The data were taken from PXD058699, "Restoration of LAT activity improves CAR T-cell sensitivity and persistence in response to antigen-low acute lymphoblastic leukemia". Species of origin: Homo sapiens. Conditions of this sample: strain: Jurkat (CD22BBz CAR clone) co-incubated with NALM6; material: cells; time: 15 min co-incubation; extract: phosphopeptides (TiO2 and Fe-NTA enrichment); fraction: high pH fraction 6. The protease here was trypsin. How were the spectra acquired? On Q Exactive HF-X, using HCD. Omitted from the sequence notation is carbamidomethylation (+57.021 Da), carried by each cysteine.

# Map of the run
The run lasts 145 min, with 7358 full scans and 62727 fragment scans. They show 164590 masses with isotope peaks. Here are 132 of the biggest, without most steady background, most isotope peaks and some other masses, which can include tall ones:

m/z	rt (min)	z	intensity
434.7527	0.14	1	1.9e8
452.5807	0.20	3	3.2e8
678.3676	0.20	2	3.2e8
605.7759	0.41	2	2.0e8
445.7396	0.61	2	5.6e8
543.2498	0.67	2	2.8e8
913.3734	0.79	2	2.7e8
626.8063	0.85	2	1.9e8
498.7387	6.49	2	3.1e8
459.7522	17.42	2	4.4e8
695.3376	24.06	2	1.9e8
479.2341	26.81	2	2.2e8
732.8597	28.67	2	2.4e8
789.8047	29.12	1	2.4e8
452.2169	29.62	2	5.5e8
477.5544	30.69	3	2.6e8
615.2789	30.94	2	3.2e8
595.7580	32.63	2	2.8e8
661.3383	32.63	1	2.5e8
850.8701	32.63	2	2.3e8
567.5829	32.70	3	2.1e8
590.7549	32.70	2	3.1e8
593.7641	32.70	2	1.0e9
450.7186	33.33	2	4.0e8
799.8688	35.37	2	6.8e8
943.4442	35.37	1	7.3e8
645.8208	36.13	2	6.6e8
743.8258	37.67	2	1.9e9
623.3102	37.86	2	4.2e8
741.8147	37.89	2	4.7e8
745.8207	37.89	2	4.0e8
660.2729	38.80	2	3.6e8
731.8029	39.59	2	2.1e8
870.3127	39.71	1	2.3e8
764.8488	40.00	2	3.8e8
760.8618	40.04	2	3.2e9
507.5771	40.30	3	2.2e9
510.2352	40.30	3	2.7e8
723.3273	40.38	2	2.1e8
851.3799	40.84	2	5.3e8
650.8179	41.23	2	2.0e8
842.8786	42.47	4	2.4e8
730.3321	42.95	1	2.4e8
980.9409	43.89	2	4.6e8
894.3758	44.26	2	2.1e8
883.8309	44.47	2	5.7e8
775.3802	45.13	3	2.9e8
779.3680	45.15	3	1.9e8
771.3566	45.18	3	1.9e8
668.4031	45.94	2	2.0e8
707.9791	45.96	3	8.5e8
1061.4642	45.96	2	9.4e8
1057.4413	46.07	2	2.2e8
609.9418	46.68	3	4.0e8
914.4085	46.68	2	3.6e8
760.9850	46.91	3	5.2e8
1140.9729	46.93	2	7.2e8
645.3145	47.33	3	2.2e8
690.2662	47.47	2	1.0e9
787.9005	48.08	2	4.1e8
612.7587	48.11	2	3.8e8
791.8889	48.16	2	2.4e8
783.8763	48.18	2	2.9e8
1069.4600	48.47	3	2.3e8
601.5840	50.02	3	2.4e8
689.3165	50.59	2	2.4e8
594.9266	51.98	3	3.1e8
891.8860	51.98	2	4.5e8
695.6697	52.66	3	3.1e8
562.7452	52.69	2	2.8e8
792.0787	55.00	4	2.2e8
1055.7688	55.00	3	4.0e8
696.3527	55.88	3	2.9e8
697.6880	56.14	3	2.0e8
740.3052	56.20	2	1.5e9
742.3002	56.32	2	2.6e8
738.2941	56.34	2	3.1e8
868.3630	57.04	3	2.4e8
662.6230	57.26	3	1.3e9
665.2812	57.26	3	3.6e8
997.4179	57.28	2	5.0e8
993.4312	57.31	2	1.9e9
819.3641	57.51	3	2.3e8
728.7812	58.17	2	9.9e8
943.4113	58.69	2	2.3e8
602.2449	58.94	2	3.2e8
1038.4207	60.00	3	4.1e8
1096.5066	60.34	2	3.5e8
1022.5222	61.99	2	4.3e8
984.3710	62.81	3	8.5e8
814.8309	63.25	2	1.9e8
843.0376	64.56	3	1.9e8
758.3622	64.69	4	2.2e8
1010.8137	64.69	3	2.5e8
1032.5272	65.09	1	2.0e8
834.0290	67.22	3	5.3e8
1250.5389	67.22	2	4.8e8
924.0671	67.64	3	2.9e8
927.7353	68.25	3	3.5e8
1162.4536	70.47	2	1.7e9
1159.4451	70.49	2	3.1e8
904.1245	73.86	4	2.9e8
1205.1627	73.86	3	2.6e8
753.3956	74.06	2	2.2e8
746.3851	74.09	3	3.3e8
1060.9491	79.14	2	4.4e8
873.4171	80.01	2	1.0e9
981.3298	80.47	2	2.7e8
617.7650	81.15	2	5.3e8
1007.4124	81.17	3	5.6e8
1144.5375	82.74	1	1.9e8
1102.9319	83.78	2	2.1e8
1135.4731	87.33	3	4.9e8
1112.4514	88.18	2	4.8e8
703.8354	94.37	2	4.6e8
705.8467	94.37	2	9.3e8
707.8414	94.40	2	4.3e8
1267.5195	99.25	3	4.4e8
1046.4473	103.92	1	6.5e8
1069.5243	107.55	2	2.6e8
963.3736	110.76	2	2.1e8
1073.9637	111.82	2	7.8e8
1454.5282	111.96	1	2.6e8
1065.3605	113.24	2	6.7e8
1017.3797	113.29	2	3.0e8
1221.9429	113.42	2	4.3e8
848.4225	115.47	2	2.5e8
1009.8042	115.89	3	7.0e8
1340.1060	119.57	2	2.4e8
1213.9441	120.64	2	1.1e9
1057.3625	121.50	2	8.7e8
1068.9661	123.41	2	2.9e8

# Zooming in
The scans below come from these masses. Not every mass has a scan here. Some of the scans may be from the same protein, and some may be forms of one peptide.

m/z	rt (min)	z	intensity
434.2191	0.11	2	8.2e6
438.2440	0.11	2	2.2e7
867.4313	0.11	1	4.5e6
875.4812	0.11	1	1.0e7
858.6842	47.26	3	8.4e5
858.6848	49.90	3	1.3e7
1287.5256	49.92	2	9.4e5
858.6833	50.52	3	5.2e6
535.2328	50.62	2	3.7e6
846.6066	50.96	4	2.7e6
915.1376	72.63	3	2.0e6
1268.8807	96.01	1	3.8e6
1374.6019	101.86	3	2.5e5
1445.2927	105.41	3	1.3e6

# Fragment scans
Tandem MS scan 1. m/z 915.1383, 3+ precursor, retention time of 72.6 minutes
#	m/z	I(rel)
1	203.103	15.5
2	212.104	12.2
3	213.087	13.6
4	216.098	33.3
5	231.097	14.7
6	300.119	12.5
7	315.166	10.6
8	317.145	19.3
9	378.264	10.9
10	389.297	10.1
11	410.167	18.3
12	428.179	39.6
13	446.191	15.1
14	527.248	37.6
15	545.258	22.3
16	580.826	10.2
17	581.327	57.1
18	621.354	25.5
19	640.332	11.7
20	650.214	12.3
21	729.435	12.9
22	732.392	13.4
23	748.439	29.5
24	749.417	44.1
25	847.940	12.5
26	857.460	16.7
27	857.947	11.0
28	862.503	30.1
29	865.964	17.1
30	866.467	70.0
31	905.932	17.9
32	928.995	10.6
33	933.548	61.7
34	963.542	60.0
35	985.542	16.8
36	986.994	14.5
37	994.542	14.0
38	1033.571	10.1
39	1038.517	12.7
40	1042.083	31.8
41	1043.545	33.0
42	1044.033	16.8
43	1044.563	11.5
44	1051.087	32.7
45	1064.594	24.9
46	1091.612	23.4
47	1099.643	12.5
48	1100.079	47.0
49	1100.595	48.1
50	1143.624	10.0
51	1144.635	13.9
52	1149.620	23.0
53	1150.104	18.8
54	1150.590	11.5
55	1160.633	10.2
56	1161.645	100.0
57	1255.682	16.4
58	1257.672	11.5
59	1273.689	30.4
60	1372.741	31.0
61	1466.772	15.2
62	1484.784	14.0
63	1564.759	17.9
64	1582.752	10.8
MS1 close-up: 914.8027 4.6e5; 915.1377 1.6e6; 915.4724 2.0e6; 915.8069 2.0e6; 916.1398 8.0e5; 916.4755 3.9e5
Best match: ETSQVILR[+6.0201]PSSS[+79.9663]PNPTTIQNENLK[+4.0251], 60%; alternatively ETSQVILR[+6.0201]PSS[+79.9663]SPNPTTIQNENLK[+4.0251], 20%; alternatively ETSQVILR[+6.0201]PS[+79.9663]SSPNPTTIQNENLK[+4.0251], 15%
From: Kinase D-interacting substrate of 220 kDa (KIDINS220, Q9ULH0)
Peak assignments under the best match:
mz,ion
1161.645,y10+
933.548,b8+
963.542,y8+
581.327,y10++
1100.595,b10-NH3+
1100.079,y19++
749.417,y6+
428.179,b4-H2O+
527.248,b5-H2O+
216.098,internal-SQ
1043.545,y18++
1051.087,y19-H3PO4++
1372.741,y12+
1273.689,b12-H3PO4+
862.503,y7+
621.354,y5+
1064.594,y9+
1149.620,y20++
545.258,b5+
317.145,internal-TSQ
905.932,y16++
1564.759,b14-H2O+
203.103,a2+
446.191,b4+
231.097,b2+
986.994,y17++
1484.784,b14-H3PO4+
994.542,y18-H3PO4++
1144.635,y10-H2O+ isotope
213.087,b2-H2O+
732.392,y6-NH3+
300.119,b3-H2O+
212.104,internal-PN
640.332,b6-H2O+
1257.672,y11-H2O+
378.264,y3+
1582.752,b14+
315.166,internal-SQV
389.297,internal-ILR[+6.0201]
1143.624,y10-H2O+

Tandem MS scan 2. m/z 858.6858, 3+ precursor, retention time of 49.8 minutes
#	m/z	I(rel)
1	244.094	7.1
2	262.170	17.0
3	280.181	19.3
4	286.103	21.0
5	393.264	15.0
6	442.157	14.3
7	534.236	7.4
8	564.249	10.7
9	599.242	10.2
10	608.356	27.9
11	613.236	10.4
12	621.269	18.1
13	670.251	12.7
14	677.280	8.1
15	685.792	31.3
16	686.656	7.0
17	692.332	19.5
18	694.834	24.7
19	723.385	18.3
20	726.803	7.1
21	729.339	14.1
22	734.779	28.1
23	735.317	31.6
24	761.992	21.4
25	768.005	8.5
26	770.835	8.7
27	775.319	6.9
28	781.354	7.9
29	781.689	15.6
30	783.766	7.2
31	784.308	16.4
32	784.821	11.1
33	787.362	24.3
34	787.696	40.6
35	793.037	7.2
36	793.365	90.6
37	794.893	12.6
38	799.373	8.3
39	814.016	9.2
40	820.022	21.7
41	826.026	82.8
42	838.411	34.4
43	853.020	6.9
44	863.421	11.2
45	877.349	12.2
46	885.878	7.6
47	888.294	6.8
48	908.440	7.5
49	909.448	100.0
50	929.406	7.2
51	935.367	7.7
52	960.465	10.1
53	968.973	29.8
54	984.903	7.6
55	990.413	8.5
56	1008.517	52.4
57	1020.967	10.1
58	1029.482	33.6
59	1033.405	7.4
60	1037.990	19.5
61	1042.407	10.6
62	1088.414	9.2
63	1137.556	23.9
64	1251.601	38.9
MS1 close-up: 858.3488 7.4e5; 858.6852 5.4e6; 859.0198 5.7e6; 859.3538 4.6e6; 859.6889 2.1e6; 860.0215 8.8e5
Best match: SS[+79.9663]ESS[+79.9663]PNHSLHNEVADDSQLEK[+4.0251], 40%; alternatively SSES[+79.9663]S[+79.9663]PNHSLHNEVADDSQLEK[+4.0251], 30%; alternatively S[+79.9663]SESS[+79.9663]PNHSLHNEVADDSQLEK[+4.0251], 15%; alternatively SS[+79.9663]ES[+79.9663]SPNHSLHNEVADDSQLEK[+4.0251], 10%
From: Kinase D-interacting substrate of 220 kDa (KIDINS220, Q9ULH0)
Peak assignments under the best match:
mz,ion
909.448,y8+
826.026,precursor-H3PO4+++
1008.517,y9+
1251.601,y11+
838.411,y7+
968.973,y17++
734.779,b13-H3PO4++
608.356,y5+
694.834,y12++
1137.556,y10+
286.103,b3-H3PO4+
280.181,y2+
723.385,y6+
262.170,y2-H2O+
784.308,b14-H3PO4++
393.264,y3+
794.893,y14++
877.349,b16-H3PO4++
863.421,y15++
1042.407,b19-H3PO4++
613.236,b11-H3PO4++
960.465,y17-NH3++
1088.414,b10-H3PO4+
783.766,b13++
244.094,internal-NE
888.294,b8-H3PO4+

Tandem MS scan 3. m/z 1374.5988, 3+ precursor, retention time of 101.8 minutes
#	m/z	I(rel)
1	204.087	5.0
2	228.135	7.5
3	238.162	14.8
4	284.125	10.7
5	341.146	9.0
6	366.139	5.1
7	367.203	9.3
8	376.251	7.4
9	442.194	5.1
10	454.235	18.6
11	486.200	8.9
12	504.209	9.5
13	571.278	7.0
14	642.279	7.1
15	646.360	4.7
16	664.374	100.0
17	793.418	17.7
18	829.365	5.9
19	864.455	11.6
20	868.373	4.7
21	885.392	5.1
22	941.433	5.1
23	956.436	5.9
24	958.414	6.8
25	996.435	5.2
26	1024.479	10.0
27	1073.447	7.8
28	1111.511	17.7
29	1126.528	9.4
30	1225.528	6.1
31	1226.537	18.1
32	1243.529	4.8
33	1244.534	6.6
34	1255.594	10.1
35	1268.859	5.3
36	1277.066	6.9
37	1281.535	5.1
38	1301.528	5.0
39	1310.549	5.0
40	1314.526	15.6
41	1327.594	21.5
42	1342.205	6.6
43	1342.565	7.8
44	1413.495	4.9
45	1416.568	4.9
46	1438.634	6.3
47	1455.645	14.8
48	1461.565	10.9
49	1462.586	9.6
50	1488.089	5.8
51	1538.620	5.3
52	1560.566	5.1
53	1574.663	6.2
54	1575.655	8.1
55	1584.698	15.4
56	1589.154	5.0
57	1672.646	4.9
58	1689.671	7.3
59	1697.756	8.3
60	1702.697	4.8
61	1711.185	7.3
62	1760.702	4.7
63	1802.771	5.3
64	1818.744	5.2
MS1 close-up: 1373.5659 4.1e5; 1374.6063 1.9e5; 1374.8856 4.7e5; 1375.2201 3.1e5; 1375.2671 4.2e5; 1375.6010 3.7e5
Best match: NLSPSQEEAGLEDGVSGEIS[+79.9663]DTELEQTDSCAEPLSEGR[+6.0201], 40%; alternatively NLSPSQEEAGLEDGVS[+79.9663]GEISDTELEQTDSCAEPLSEGR[+6.0201], 40%; alternatively NLSPSQEEAGLEDGVSGEISDT[+79.9663]ELEQTDSCAEPLSEGR[+6.0201], 10%
From: Poly(A)-specific ribonuclease PARN (PARN, O95453)
Peak assignments under the best match:
mz,ion
664.374,y6+
1327.594,y12+
454.235,y4+
1226.537,y11+
793.418,y7+
1111.511,y10+
1584.698,y14+
238.162,y2+
1455.645,y13+
864.455,y8+
1255.594,b12+
1024.479,y9+
1126.528,b11+
367.203,y3+
1697.756,y15+
228.135,b2+
1438.634,y13-NH3+
1574.663,y29-H2O++
956.436,b9+
996.435,b10-NH3+
885.392,b8+
442.194,internal-PSQE
1310.549,y12-NH3+
868.373,b8-NH3+
646.360,y6-H2O+

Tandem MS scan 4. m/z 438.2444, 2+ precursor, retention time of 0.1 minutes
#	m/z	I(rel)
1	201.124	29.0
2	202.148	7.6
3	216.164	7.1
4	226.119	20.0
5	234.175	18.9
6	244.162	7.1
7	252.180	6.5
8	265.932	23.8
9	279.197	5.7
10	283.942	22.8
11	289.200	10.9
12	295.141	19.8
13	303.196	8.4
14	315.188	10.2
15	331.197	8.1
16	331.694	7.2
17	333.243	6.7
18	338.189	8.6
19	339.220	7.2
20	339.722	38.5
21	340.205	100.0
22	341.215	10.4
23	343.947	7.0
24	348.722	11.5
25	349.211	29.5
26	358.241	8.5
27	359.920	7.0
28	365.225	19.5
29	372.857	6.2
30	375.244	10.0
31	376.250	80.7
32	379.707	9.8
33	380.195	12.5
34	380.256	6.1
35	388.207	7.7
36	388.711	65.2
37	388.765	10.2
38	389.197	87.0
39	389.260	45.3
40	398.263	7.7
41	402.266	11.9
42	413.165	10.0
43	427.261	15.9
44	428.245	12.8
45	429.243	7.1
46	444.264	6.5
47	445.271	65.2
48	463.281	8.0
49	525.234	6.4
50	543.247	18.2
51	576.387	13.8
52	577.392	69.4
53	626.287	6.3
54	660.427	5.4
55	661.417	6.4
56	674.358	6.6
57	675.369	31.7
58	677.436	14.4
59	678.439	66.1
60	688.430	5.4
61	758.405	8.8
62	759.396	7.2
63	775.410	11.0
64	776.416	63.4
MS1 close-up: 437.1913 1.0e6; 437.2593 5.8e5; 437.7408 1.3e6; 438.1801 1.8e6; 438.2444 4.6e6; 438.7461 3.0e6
Best match: VTK[+4.0251]S[+79.9663]PQK[+4.0251], 99%
From: ATP-dependent RNA helicase DDX18 (DDX18, Q9NVP1)
Peak assignments:
mz,ion
376.250,y3+
577.392,y5-H3PO4+
678.439,y6-H3PO4+
388.711,y6++
445.271,y4-H3PO4+
776.416,y6+
389.260,precursor-H3PO4++
339.722,y6-H3PO4++
675.369,y5+
201.124,b2+
226.119,internal-PQ
234.175,internal-TK[+4.0251]
543.247,y4+
380.195,y6-NH3++
402.266,b4-H3PO4+
289.200,y5-H3PO4++
379.707,y6-H2O++
758.405,y6-H2O+
338.189,y5++
358.241,y3-H2O+
759.396,y6-NH3+
216.164,internal-TK[+4.0251]-H2O
429.243,precursor-H2O++
333.243,b3+
525.234,y4-H2O+
279.197,y2+

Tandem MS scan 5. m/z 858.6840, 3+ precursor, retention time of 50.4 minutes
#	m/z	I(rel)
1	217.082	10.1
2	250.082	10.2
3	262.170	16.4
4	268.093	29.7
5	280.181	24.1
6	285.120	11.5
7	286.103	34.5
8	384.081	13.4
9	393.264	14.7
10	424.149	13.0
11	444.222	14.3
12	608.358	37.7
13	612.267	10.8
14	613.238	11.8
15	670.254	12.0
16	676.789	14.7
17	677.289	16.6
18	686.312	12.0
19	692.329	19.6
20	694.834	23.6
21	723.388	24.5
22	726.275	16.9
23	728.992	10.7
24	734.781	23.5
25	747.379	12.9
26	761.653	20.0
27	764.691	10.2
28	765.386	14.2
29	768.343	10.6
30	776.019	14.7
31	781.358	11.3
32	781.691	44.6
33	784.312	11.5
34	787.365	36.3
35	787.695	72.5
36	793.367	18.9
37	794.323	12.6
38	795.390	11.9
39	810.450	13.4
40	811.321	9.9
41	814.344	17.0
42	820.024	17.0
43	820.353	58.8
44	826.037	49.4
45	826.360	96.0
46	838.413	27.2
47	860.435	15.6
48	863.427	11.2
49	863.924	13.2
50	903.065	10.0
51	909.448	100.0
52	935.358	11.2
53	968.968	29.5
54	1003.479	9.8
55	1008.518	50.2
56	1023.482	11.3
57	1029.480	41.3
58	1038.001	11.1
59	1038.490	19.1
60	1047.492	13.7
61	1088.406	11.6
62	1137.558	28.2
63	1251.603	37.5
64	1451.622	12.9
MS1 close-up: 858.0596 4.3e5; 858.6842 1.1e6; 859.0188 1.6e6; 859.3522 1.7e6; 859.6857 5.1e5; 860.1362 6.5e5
Best match: S[+79.9663]SESS[+79.9663]PNHSLHNEVADDSQLEK[+4.0251], 50%; alternatively SS[+79.9663]ESS[+79.9663]PNHSLHNEVADDSQLEK[+4.0251], 40%; alternatively SSES[+79.9663]S[+79.9663]PNHSLHNEVADDSQLEK[+4.0251], 5%
From: Kinase D-interacting substrate of 220 kDa (KIDINS220, Q9ULH0)
Peak assignments under the best match:
mz,ion
909.448,y8+
1008.518,y9+
608.358,y5+
1251.603,y11+
286.103,b3-H3PO4+
968.968,y17++
1137.558,y10+
838.413,y7+
723.388,y6+
280.181,y2+
694.834,y12++
734.781,b13-H3PO4++
262.170,y2-H2O+
393.264,y3+
384.081,b3+
863.924,y15++ isotope
670.254,b12-H3PO4++
613.238,b11-H3PO4++
1088.406,b10-H3PO4+
784.312,b14-H3PO4++
863.427,y15++
217.082,internal-SE
1003.479,y18-H3PO4++

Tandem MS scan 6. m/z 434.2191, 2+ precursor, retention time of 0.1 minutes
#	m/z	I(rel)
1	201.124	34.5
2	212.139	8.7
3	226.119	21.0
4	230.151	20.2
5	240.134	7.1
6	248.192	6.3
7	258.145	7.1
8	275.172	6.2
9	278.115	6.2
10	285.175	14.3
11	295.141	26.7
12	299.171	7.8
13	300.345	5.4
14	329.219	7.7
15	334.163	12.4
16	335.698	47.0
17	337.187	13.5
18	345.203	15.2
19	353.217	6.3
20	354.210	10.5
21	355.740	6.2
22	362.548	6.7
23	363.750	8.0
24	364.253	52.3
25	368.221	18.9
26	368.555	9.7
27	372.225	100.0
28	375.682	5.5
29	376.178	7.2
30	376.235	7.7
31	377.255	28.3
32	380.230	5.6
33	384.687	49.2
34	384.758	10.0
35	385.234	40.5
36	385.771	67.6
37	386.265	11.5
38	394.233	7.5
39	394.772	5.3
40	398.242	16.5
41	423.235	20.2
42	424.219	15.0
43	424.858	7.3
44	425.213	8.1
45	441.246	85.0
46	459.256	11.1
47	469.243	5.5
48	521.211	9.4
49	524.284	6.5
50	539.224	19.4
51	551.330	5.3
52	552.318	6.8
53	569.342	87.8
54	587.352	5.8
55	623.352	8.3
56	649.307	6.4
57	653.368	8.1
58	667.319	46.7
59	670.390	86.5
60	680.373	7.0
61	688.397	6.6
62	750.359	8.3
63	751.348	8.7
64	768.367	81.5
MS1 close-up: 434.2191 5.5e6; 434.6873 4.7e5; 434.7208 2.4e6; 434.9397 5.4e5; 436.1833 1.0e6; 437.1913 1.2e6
Relative to scan 4, the neutral mass is about 8.05 Da lighter. The peaks in common include that scan's b2+. Moved by the same mass, divided by the ion's charge: scan 4's y5+ to 667.319, y5++ to 334.163, y6+ to 768.367, y6++ to 384.687.
Best match: VTKS[+79.9663]PQK, 90%
From: ATP-dependent RNA helicase DDX18 (DDX18, Q9NVP1)
Peak assignments:
mz,ion
372.225,y3+
569.342,y5-H3PO4+
670.390,y6-H3PO4+
441.246,y4-H3PO4+
768.367,y6+
384.687,y6++
335.698,y6-H3PO4++
667.319,y5+
385.234,precursor-H3PO4++
201.124,b2+
226.119,internal-PQ
230.151,internal-TK
539.224,y4+
398.242,b4-H3PO4+
285.175,y5-H3PO4++
334.163,y5++
521.211,y4-H2O+
212.139,internal-TK-H2O
751.348,y6-NH3+
750.359,y6-H2O+
623.352,b6-H3PO4+
425.213,precursor-H2O++
329.219,b3+
376.178,y6-NH3++
258.145,y2-NH3+
649.307,y5-H2O+
275.172,y2+
375.682,y6-H2O++

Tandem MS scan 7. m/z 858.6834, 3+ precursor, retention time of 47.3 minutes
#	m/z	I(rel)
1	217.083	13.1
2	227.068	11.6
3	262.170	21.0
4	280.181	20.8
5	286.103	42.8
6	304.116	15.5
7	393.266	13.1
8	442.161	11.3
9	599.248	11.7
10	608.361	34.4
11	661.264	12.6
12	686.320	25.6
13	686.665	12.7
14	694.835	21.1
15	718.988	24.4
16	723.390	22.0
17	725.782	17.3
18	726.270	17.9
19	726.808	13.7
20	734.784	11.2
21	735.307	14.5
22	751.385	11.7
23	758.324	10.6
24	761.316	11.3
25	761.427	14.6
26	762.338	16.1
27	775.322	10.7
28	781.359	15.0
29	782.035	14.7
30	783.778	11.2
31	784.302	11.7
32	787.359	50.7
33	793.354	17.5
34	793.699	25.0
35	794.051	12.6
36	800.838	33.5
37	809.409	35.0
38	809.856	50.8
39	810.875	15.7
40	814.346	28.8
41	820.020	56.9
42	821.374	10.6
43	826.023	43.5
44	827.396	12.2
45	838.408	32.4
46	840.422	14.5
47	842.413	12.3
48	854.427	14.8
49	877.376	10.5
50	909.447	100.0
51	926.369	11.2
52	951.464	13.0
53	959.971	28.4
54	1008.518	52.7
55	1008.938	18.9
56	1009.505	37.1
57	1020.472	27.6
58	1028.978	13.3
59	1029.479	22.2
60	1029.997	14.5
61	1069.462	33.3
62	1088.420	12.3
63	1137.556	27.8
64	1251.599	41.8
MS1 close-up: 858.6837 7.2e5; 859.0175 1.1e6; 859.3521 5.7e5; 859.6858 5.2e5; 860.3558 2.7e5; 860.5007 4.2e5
Best match: SSESS[+79.9663]PNHS[+79.9663]LHNEVADDSQLEK[+4.0251], 75%; alternatively SSES[+79.9663]SPNHS[+79.9663]LHNEVADDSQLEK[+4.0251], 10%; alternatively S[+79.9663]SESSPNHS[+79.9663]LHNEVADDSQLEK[+4.0251], 5%
From: Kinase D-interacting substrate of 220 kDa (KIDINS220, Q9ULH0)
Peak assignments under the best match:
mz,ion
909.447,y8+
1008.518,y9+
826.023,precursor-H3PO4+++
286.103,b3-H2O+
1251.599,y11+
608.361,y5+
838.408,y7+
959.971,y17-H3PO4++
1137.556,y10+
686.320,y12-NH3++
723.390,y6+
694.835,y12++
262.170,y2-H2O+
280.181,y2+
1008.938,y17++
304.116,b3+
854.427,y15-H3PO4++
217.083,internal-SE
393.266,y3+
1088.420,b10-H3PO4+
784.302,b14-H3PO4++
751.385,y13++
783.778,b13++
734.784,b13-H3PO4++
821.374,y7-NH3+

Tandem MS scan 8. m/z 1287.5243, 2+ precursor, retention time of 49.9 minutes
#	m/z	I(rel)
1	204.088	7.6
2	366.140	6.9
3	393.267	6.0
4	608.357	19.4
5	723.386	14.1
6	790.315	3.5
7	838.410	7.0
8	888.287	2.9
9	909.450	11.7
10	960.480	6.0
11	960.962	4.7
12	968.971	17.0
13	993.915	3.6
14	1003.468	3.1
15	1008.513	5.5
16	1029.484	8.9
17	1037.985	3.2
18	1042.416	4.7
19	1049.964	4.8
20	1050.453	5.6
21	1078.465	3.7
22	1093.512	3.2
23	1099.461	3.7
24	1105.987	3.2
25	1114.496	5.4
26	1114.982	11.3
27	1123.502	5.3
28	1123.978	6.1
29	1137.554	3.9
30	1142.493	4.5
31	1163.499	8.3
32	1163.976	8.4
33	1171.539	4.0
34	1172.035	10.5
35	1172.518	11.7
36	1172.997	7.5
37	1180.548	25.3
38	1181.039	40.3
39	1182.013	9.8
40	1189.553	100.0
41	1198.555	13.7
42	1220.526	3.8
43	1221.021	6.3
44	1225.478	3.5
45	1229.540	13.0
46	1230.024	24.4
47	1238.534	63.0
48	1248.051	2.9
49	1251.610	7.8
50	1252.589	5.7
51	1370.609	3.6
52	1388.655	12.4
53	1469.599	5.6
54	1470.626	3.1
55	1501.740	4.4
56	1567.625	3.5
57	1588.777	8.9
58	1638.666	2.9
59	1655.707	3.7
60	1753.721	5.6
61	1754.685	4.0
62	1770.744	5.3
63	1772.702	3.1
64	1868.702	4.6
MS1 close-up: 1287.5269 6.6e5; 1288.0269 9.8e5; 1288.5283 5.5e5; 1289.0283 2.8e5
Best match: S[+79.9663]SESS[+79.9663]PNHSLHNEVADDSQLEK[+4.0251], 65%; alternatively SS[+79.9663]ESS[+79.9663]PNHSLHNEVADDSQLEK[+4.0251], 10%; alternatively SSES[+79.9663]S[+79.9663]PNHSLHNEVADDSQLEK[+4.0251], 10%; alternatively S[+79.9663]SES[+79.9663]SPNHSLHNEVADDSQLEK[+4.0251], 5%
From: Kinase D-interacting substrate of 220 kDa (KIDINS220, Q9ULH0)
Peak assignments under the best match:
mz,ion
1238.534,precursor-H3PO4++
608.357,y5+
968.971,y17++
723.386,y6+
1388.655,y12+
909.450,y8+
1588.777,y14+
1251.610,y11+
838.410,y7+
393.267,y3+
1008.513,y9+
1042.416,b19-H3PO4++
1868.702,b17-H3PO4+
1501.740,y13+
1137.554,y10+
1567.625,b14-H3PO4+
1225.478,b11-H3PO4+
1003.468,y18-H3PO4++
888.287,b8-H3PO4+
1638.666,b15-H3PO4+

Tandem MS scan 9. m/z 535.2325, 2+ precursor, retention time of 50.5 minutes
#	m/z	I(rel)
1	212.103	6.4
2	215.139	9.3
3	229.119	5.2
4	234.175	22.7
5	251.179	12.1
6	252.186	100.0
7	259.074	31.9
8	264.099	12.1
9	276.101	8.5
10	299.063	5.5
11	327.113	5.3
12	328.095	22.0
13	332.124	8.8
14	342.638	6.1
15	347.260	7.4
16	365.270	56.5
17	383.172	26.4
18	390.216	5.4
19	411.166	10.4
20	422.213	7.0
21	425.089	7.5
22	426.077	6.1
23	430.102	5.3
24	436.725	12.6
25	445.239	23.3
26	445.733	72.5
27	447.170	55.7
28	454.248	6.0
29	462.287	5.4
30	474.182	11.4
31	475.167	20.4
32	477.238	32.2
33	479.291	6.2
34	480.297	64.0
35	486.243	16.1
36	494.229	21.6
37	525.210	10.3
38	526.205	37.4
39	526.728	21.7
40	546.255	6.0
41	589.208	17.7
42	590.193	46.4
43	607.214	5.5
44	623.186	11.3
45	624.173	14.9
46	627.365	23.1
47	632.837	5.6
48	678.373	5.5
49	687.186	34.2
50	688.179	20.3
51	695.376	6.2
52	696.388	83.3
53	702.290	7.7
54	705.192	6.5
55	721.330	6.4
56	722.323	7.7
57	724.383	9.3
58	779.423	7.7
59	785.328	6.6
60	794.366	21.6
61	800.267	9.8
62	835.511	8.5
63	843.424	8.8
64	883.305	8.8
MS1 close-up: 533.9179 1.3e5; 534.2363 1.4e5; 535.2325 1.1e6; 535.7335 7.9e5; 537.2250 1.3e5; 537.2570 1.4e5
Best match: QM[+15.9949]S[+79.9663]FDLTK[+4.0251], 99%
From: Kinase D-interacting substrate of 220 kDa (KIDINS220, Q9ULH0)
Peak assignments:
mz,ion
252.186,y2+
696.388,y6-H3PO4+
480.297,y4+
365.270,y3+
687.186,b5-H2O+
477.238,internal-FDLT
259.074,b2-NH3+
627.365,y5+
234.175,y2-H2O+
794.366,y6+
486.243,precursor-H3PO4++
800.267,b6-H2O+
215.139,internal-LT
843.424,y7-H3PO4+
276.101,b2+
425.089,b3-H2O+
347.260,y3-H2O+
422.213,y7-H3PO4++
705.192,b5+
212.103,b2-CH4SO+
426.077,b3-NH3+
607.214,b5-H3PO4+
462.287,y4-H2O+
430.102,internal-S[+79.9663]FD
229.119,internal-DL

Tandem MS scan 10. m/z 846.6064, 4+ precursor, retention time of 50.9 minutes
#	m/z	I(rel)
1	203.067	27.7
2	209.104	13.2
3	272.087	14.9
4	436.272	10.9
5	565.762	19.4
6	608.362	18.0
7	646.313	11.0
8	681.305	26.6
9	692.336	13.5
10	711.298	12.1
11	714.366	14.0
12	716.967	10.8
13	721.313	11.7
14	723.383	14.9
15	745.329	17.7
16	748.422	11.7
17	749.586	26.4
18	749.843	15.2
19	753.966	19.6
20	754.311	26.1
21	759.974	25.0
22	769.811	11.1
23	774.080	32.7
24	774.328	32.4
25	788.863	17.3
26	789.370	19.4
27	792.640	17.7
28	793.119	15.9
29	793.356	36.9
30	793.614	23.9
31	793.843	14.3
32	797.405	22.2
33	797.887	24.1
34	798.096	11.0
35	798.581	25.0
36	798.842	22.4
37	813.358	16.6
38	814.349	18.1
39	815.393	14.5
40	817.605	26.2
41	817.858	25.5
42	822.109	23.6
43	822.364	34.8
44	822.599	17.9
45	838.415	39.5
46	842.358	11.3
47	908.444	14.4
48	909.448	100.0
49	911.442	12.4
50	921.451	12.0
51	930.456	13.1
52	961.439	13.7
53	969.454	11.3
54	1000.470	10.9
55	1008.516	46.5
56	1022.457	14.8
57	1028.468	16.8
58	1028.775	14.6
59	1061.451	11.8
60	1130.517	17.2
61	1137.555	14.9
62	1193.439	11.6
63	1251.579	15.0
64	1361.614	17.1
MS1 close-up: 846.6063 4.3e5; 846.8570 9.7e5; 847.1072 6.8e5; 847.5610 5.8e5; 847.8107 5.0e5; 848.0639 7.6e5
Best match: DSS[+79.9663]DSGVR[+6.0201]SSESS[+79.9663]PNHSLHNEVADDSQLEK[+4.0251], 15%; alternatively DSSDSGVR[+6.0201]S[+79.9663]SESS[+79.9663]PNHSLHNEVADDSQLEK[+4.0251], 10%; alternatively DSSDS[+79.9663]GVR[+6.0201]SSESS[+79.9663]PNHSLHNEVADDSQLEK[+4.0251], 10%; alternatively DSSDSGVR[+6.0201]SS[+79.9663]ESS[+79.9663]PNHSLHNEVADDSQLEK[+4.0251], 10%
From: Kinase D-interacting substrate of 220 kDa (KIDINS220, Q9ULH0), if the peptide is right
Peak assignments under the best match:
mz,ion
909.448,y8+
1008.516,y9+
838.415,y7+
822.364,precursor-H3PO4++++ isotope
203.067,b2+
822.109,precursor-H3PO4++++
608.362,y5+
792.640,b21+++
1251.579,y11+
723.383,y6+
272.087,b3-H3PO4+
1137.555,y10+
911.442,y16-H2O++
1193.439,b11+
842.358,precursor-NH3++++
646.313,y17+++

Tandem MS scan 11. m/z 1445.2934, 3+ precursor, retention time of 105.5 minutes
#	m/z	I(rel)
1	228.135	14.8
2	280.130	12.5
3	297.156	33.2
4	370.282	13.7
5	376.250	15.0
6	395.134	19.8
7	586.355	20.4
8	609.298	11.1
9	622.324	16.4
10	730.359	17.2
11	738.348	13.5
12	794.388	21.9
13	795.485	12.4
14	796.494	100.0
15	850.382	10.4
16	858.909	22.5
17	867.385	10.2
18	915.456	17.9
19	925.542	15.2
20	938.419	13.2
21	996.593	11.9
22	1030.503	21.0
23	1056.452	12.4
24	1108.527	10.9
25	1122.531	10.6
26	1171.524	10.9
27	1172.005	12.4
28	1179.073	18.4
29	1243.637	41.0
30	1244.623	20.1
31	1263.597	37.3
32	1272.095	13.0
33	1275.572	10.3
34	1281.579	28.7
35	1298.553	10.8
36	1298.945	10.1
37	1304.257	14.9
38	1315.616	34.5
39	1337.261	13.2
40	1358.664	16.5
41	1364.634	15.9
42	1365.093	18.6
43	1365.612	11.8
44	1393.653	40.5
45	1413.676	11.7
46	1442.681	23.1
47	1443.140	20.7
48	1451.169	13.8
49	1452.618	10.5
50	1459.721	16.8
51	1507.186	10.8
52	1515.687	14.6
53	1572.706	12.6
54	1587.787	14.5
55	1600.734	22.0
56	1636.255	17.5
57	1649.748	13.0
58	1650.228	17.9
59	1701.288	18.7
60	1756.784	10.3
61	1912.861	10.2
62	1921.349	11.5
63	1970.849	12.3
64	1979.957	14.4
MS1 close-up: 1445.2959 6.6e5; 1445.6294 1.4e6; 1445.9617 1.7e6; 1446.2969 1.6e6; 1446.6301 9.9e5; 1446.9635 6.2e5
Best match: NLS[+79.9663]PSQEEAGLEDGVSGEIS[+79.9663]DTELEQTDSCAEPLSEGR[+6.0201]K[+4.0251], 90%
From: Poly(A)-specific ribonuclease PARN (PARN, O95453)
Peak assignments:
mz,ion
796.494,y7+
1243.637,y11+
1393.653,y26-H3PO4++
1315.616,y24-H3PO4++
297.156,b3-H3PO4+
1442.681,y13-NH3+
858.909,y15++
1600.734,y30-H3PO4++
794.388,y14++
1030.503,y18++
586.355,y5+
395.134,b3+
1179.073,y21-H3PO4++
915.456,y16++
1636.255,y31-H3PO4++
730.359,y13++
1459.721,y13+
1358.664,y12+
622.324,y11++
925.542,y8+
228.135,b2+
1515.687,y28-H3PO4++
1587.787,y14+
1451.169,y27-H3PO4++
370.282,y3+
738.348,b7-H3PO4+
938.419,b9-H3PO4+
1649.748,y30++
1272.095,y23-H3PO4++
1921.349,y36-H3PO4++
609.298,b6-H3PO4+
1108.527,b11-H3PO4+
1171.524,y20++
1122.531,y20-H3PO4++
850.382,y15-NH3++
1912.861,y35-H2O++
867.385,b8-H3PO4+

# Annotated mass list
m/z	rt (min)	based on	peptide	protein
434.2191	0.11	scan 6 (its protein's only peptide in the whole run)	VTKS[+79.9663]PQK	DDX18 (rests on one peptide)
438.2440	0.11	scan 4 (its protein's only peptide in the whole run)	VTK[+4.0251]S[+79.9663]PQK[+4.0251]	DDX18 (rests on one peptide)
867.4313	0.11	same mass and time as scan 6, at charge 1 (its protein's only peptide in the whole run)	VTKS[+79.9663]PQK	DDX18 (rests on one peptide)
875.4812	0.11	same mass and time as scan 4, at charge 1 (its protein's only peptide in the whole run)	VTK[+4.0251]S[+79.9663]PQK[+4.0251]	DDX18 (rests on one peptide)
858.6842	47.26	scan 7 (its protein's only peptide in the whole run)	SSESS[+79.9663]PNHS[+79.9663]LHNEVADDSQLEK[+4.0251] (site uncertain)	KIDINS220 (rests on one peptide)
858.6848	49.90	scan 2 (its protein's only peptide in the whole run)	SS[+79.9663]ESS[+79.9663]PNHSLHNEVADDSQLEK[+4.0251] (site uncertain)	KIDINS220 (rests on one peptide)
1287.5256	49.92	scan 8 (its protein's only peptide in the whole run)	S[+79.9663]SESS[+79.9663]PNHSLHNEVADDSQLEK[+4.0251] (site uncertain)	KIDINS220 (rests on one peptide)
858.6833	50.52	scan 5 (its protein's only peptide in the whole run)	S[+79.9663]SESS[+79.9663]PNHSLHNEVADDSQLEK[+4.0251] (site uncertain)	KIDINS220 (rests on one peptide)
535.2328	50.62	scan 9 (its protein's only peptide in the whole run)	QM[+15.9949]S[+79.9663]FDLTK[+4.0251]	KIDINS220 (rests on one peptide)
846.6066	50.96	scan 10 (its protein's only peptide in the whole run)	DSS[+79.9663]DSGVR[+6.0201]SSESS[+79.9663]PNHSLHNEVADDSQLEK[+4.0251] (only a guess)	KIDINS220, if the peptide is right (rests on one peptide)
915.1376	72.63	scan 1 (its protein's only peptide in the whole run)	ETSQVILR[+6.0201]PSSS[+79.9663]PNPTTIQNENLK[+4.0251] (site uncertain)	KIDINS220 (rests on one peptide)
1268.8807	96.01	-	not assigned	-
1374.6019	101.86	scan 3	NLSPSQEEAGLEDGVSGEIS[+79.9663]DTELEQTDSCAEPLSEGR[+6.0201] (site uncertain)	PARN
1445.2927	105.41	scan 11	NLS[+79.9663]PSQEEAGLEDGVSGEIS[+79.9663]DTELEQTDSCAEPLSEGR[+6.0201]K[+4.0251]	PARN

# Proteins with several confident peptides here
- Scans 1, 2, 5, 7, 8 and 9: 3 peptides of Kinase D-interacting substrate of 220 kDa (KIDINS220, Q9ULH0). These scans cover residues 916-923, 1590-1611 and 1707-1730 of its 1771 residues. Scan 10 may belong here too.
- Scans 3 and 11: 2 peptides of Poly(A)-specific ribonuclease PARN (PARN, O95453). These scans cover residues 568-606 of its 639 residues.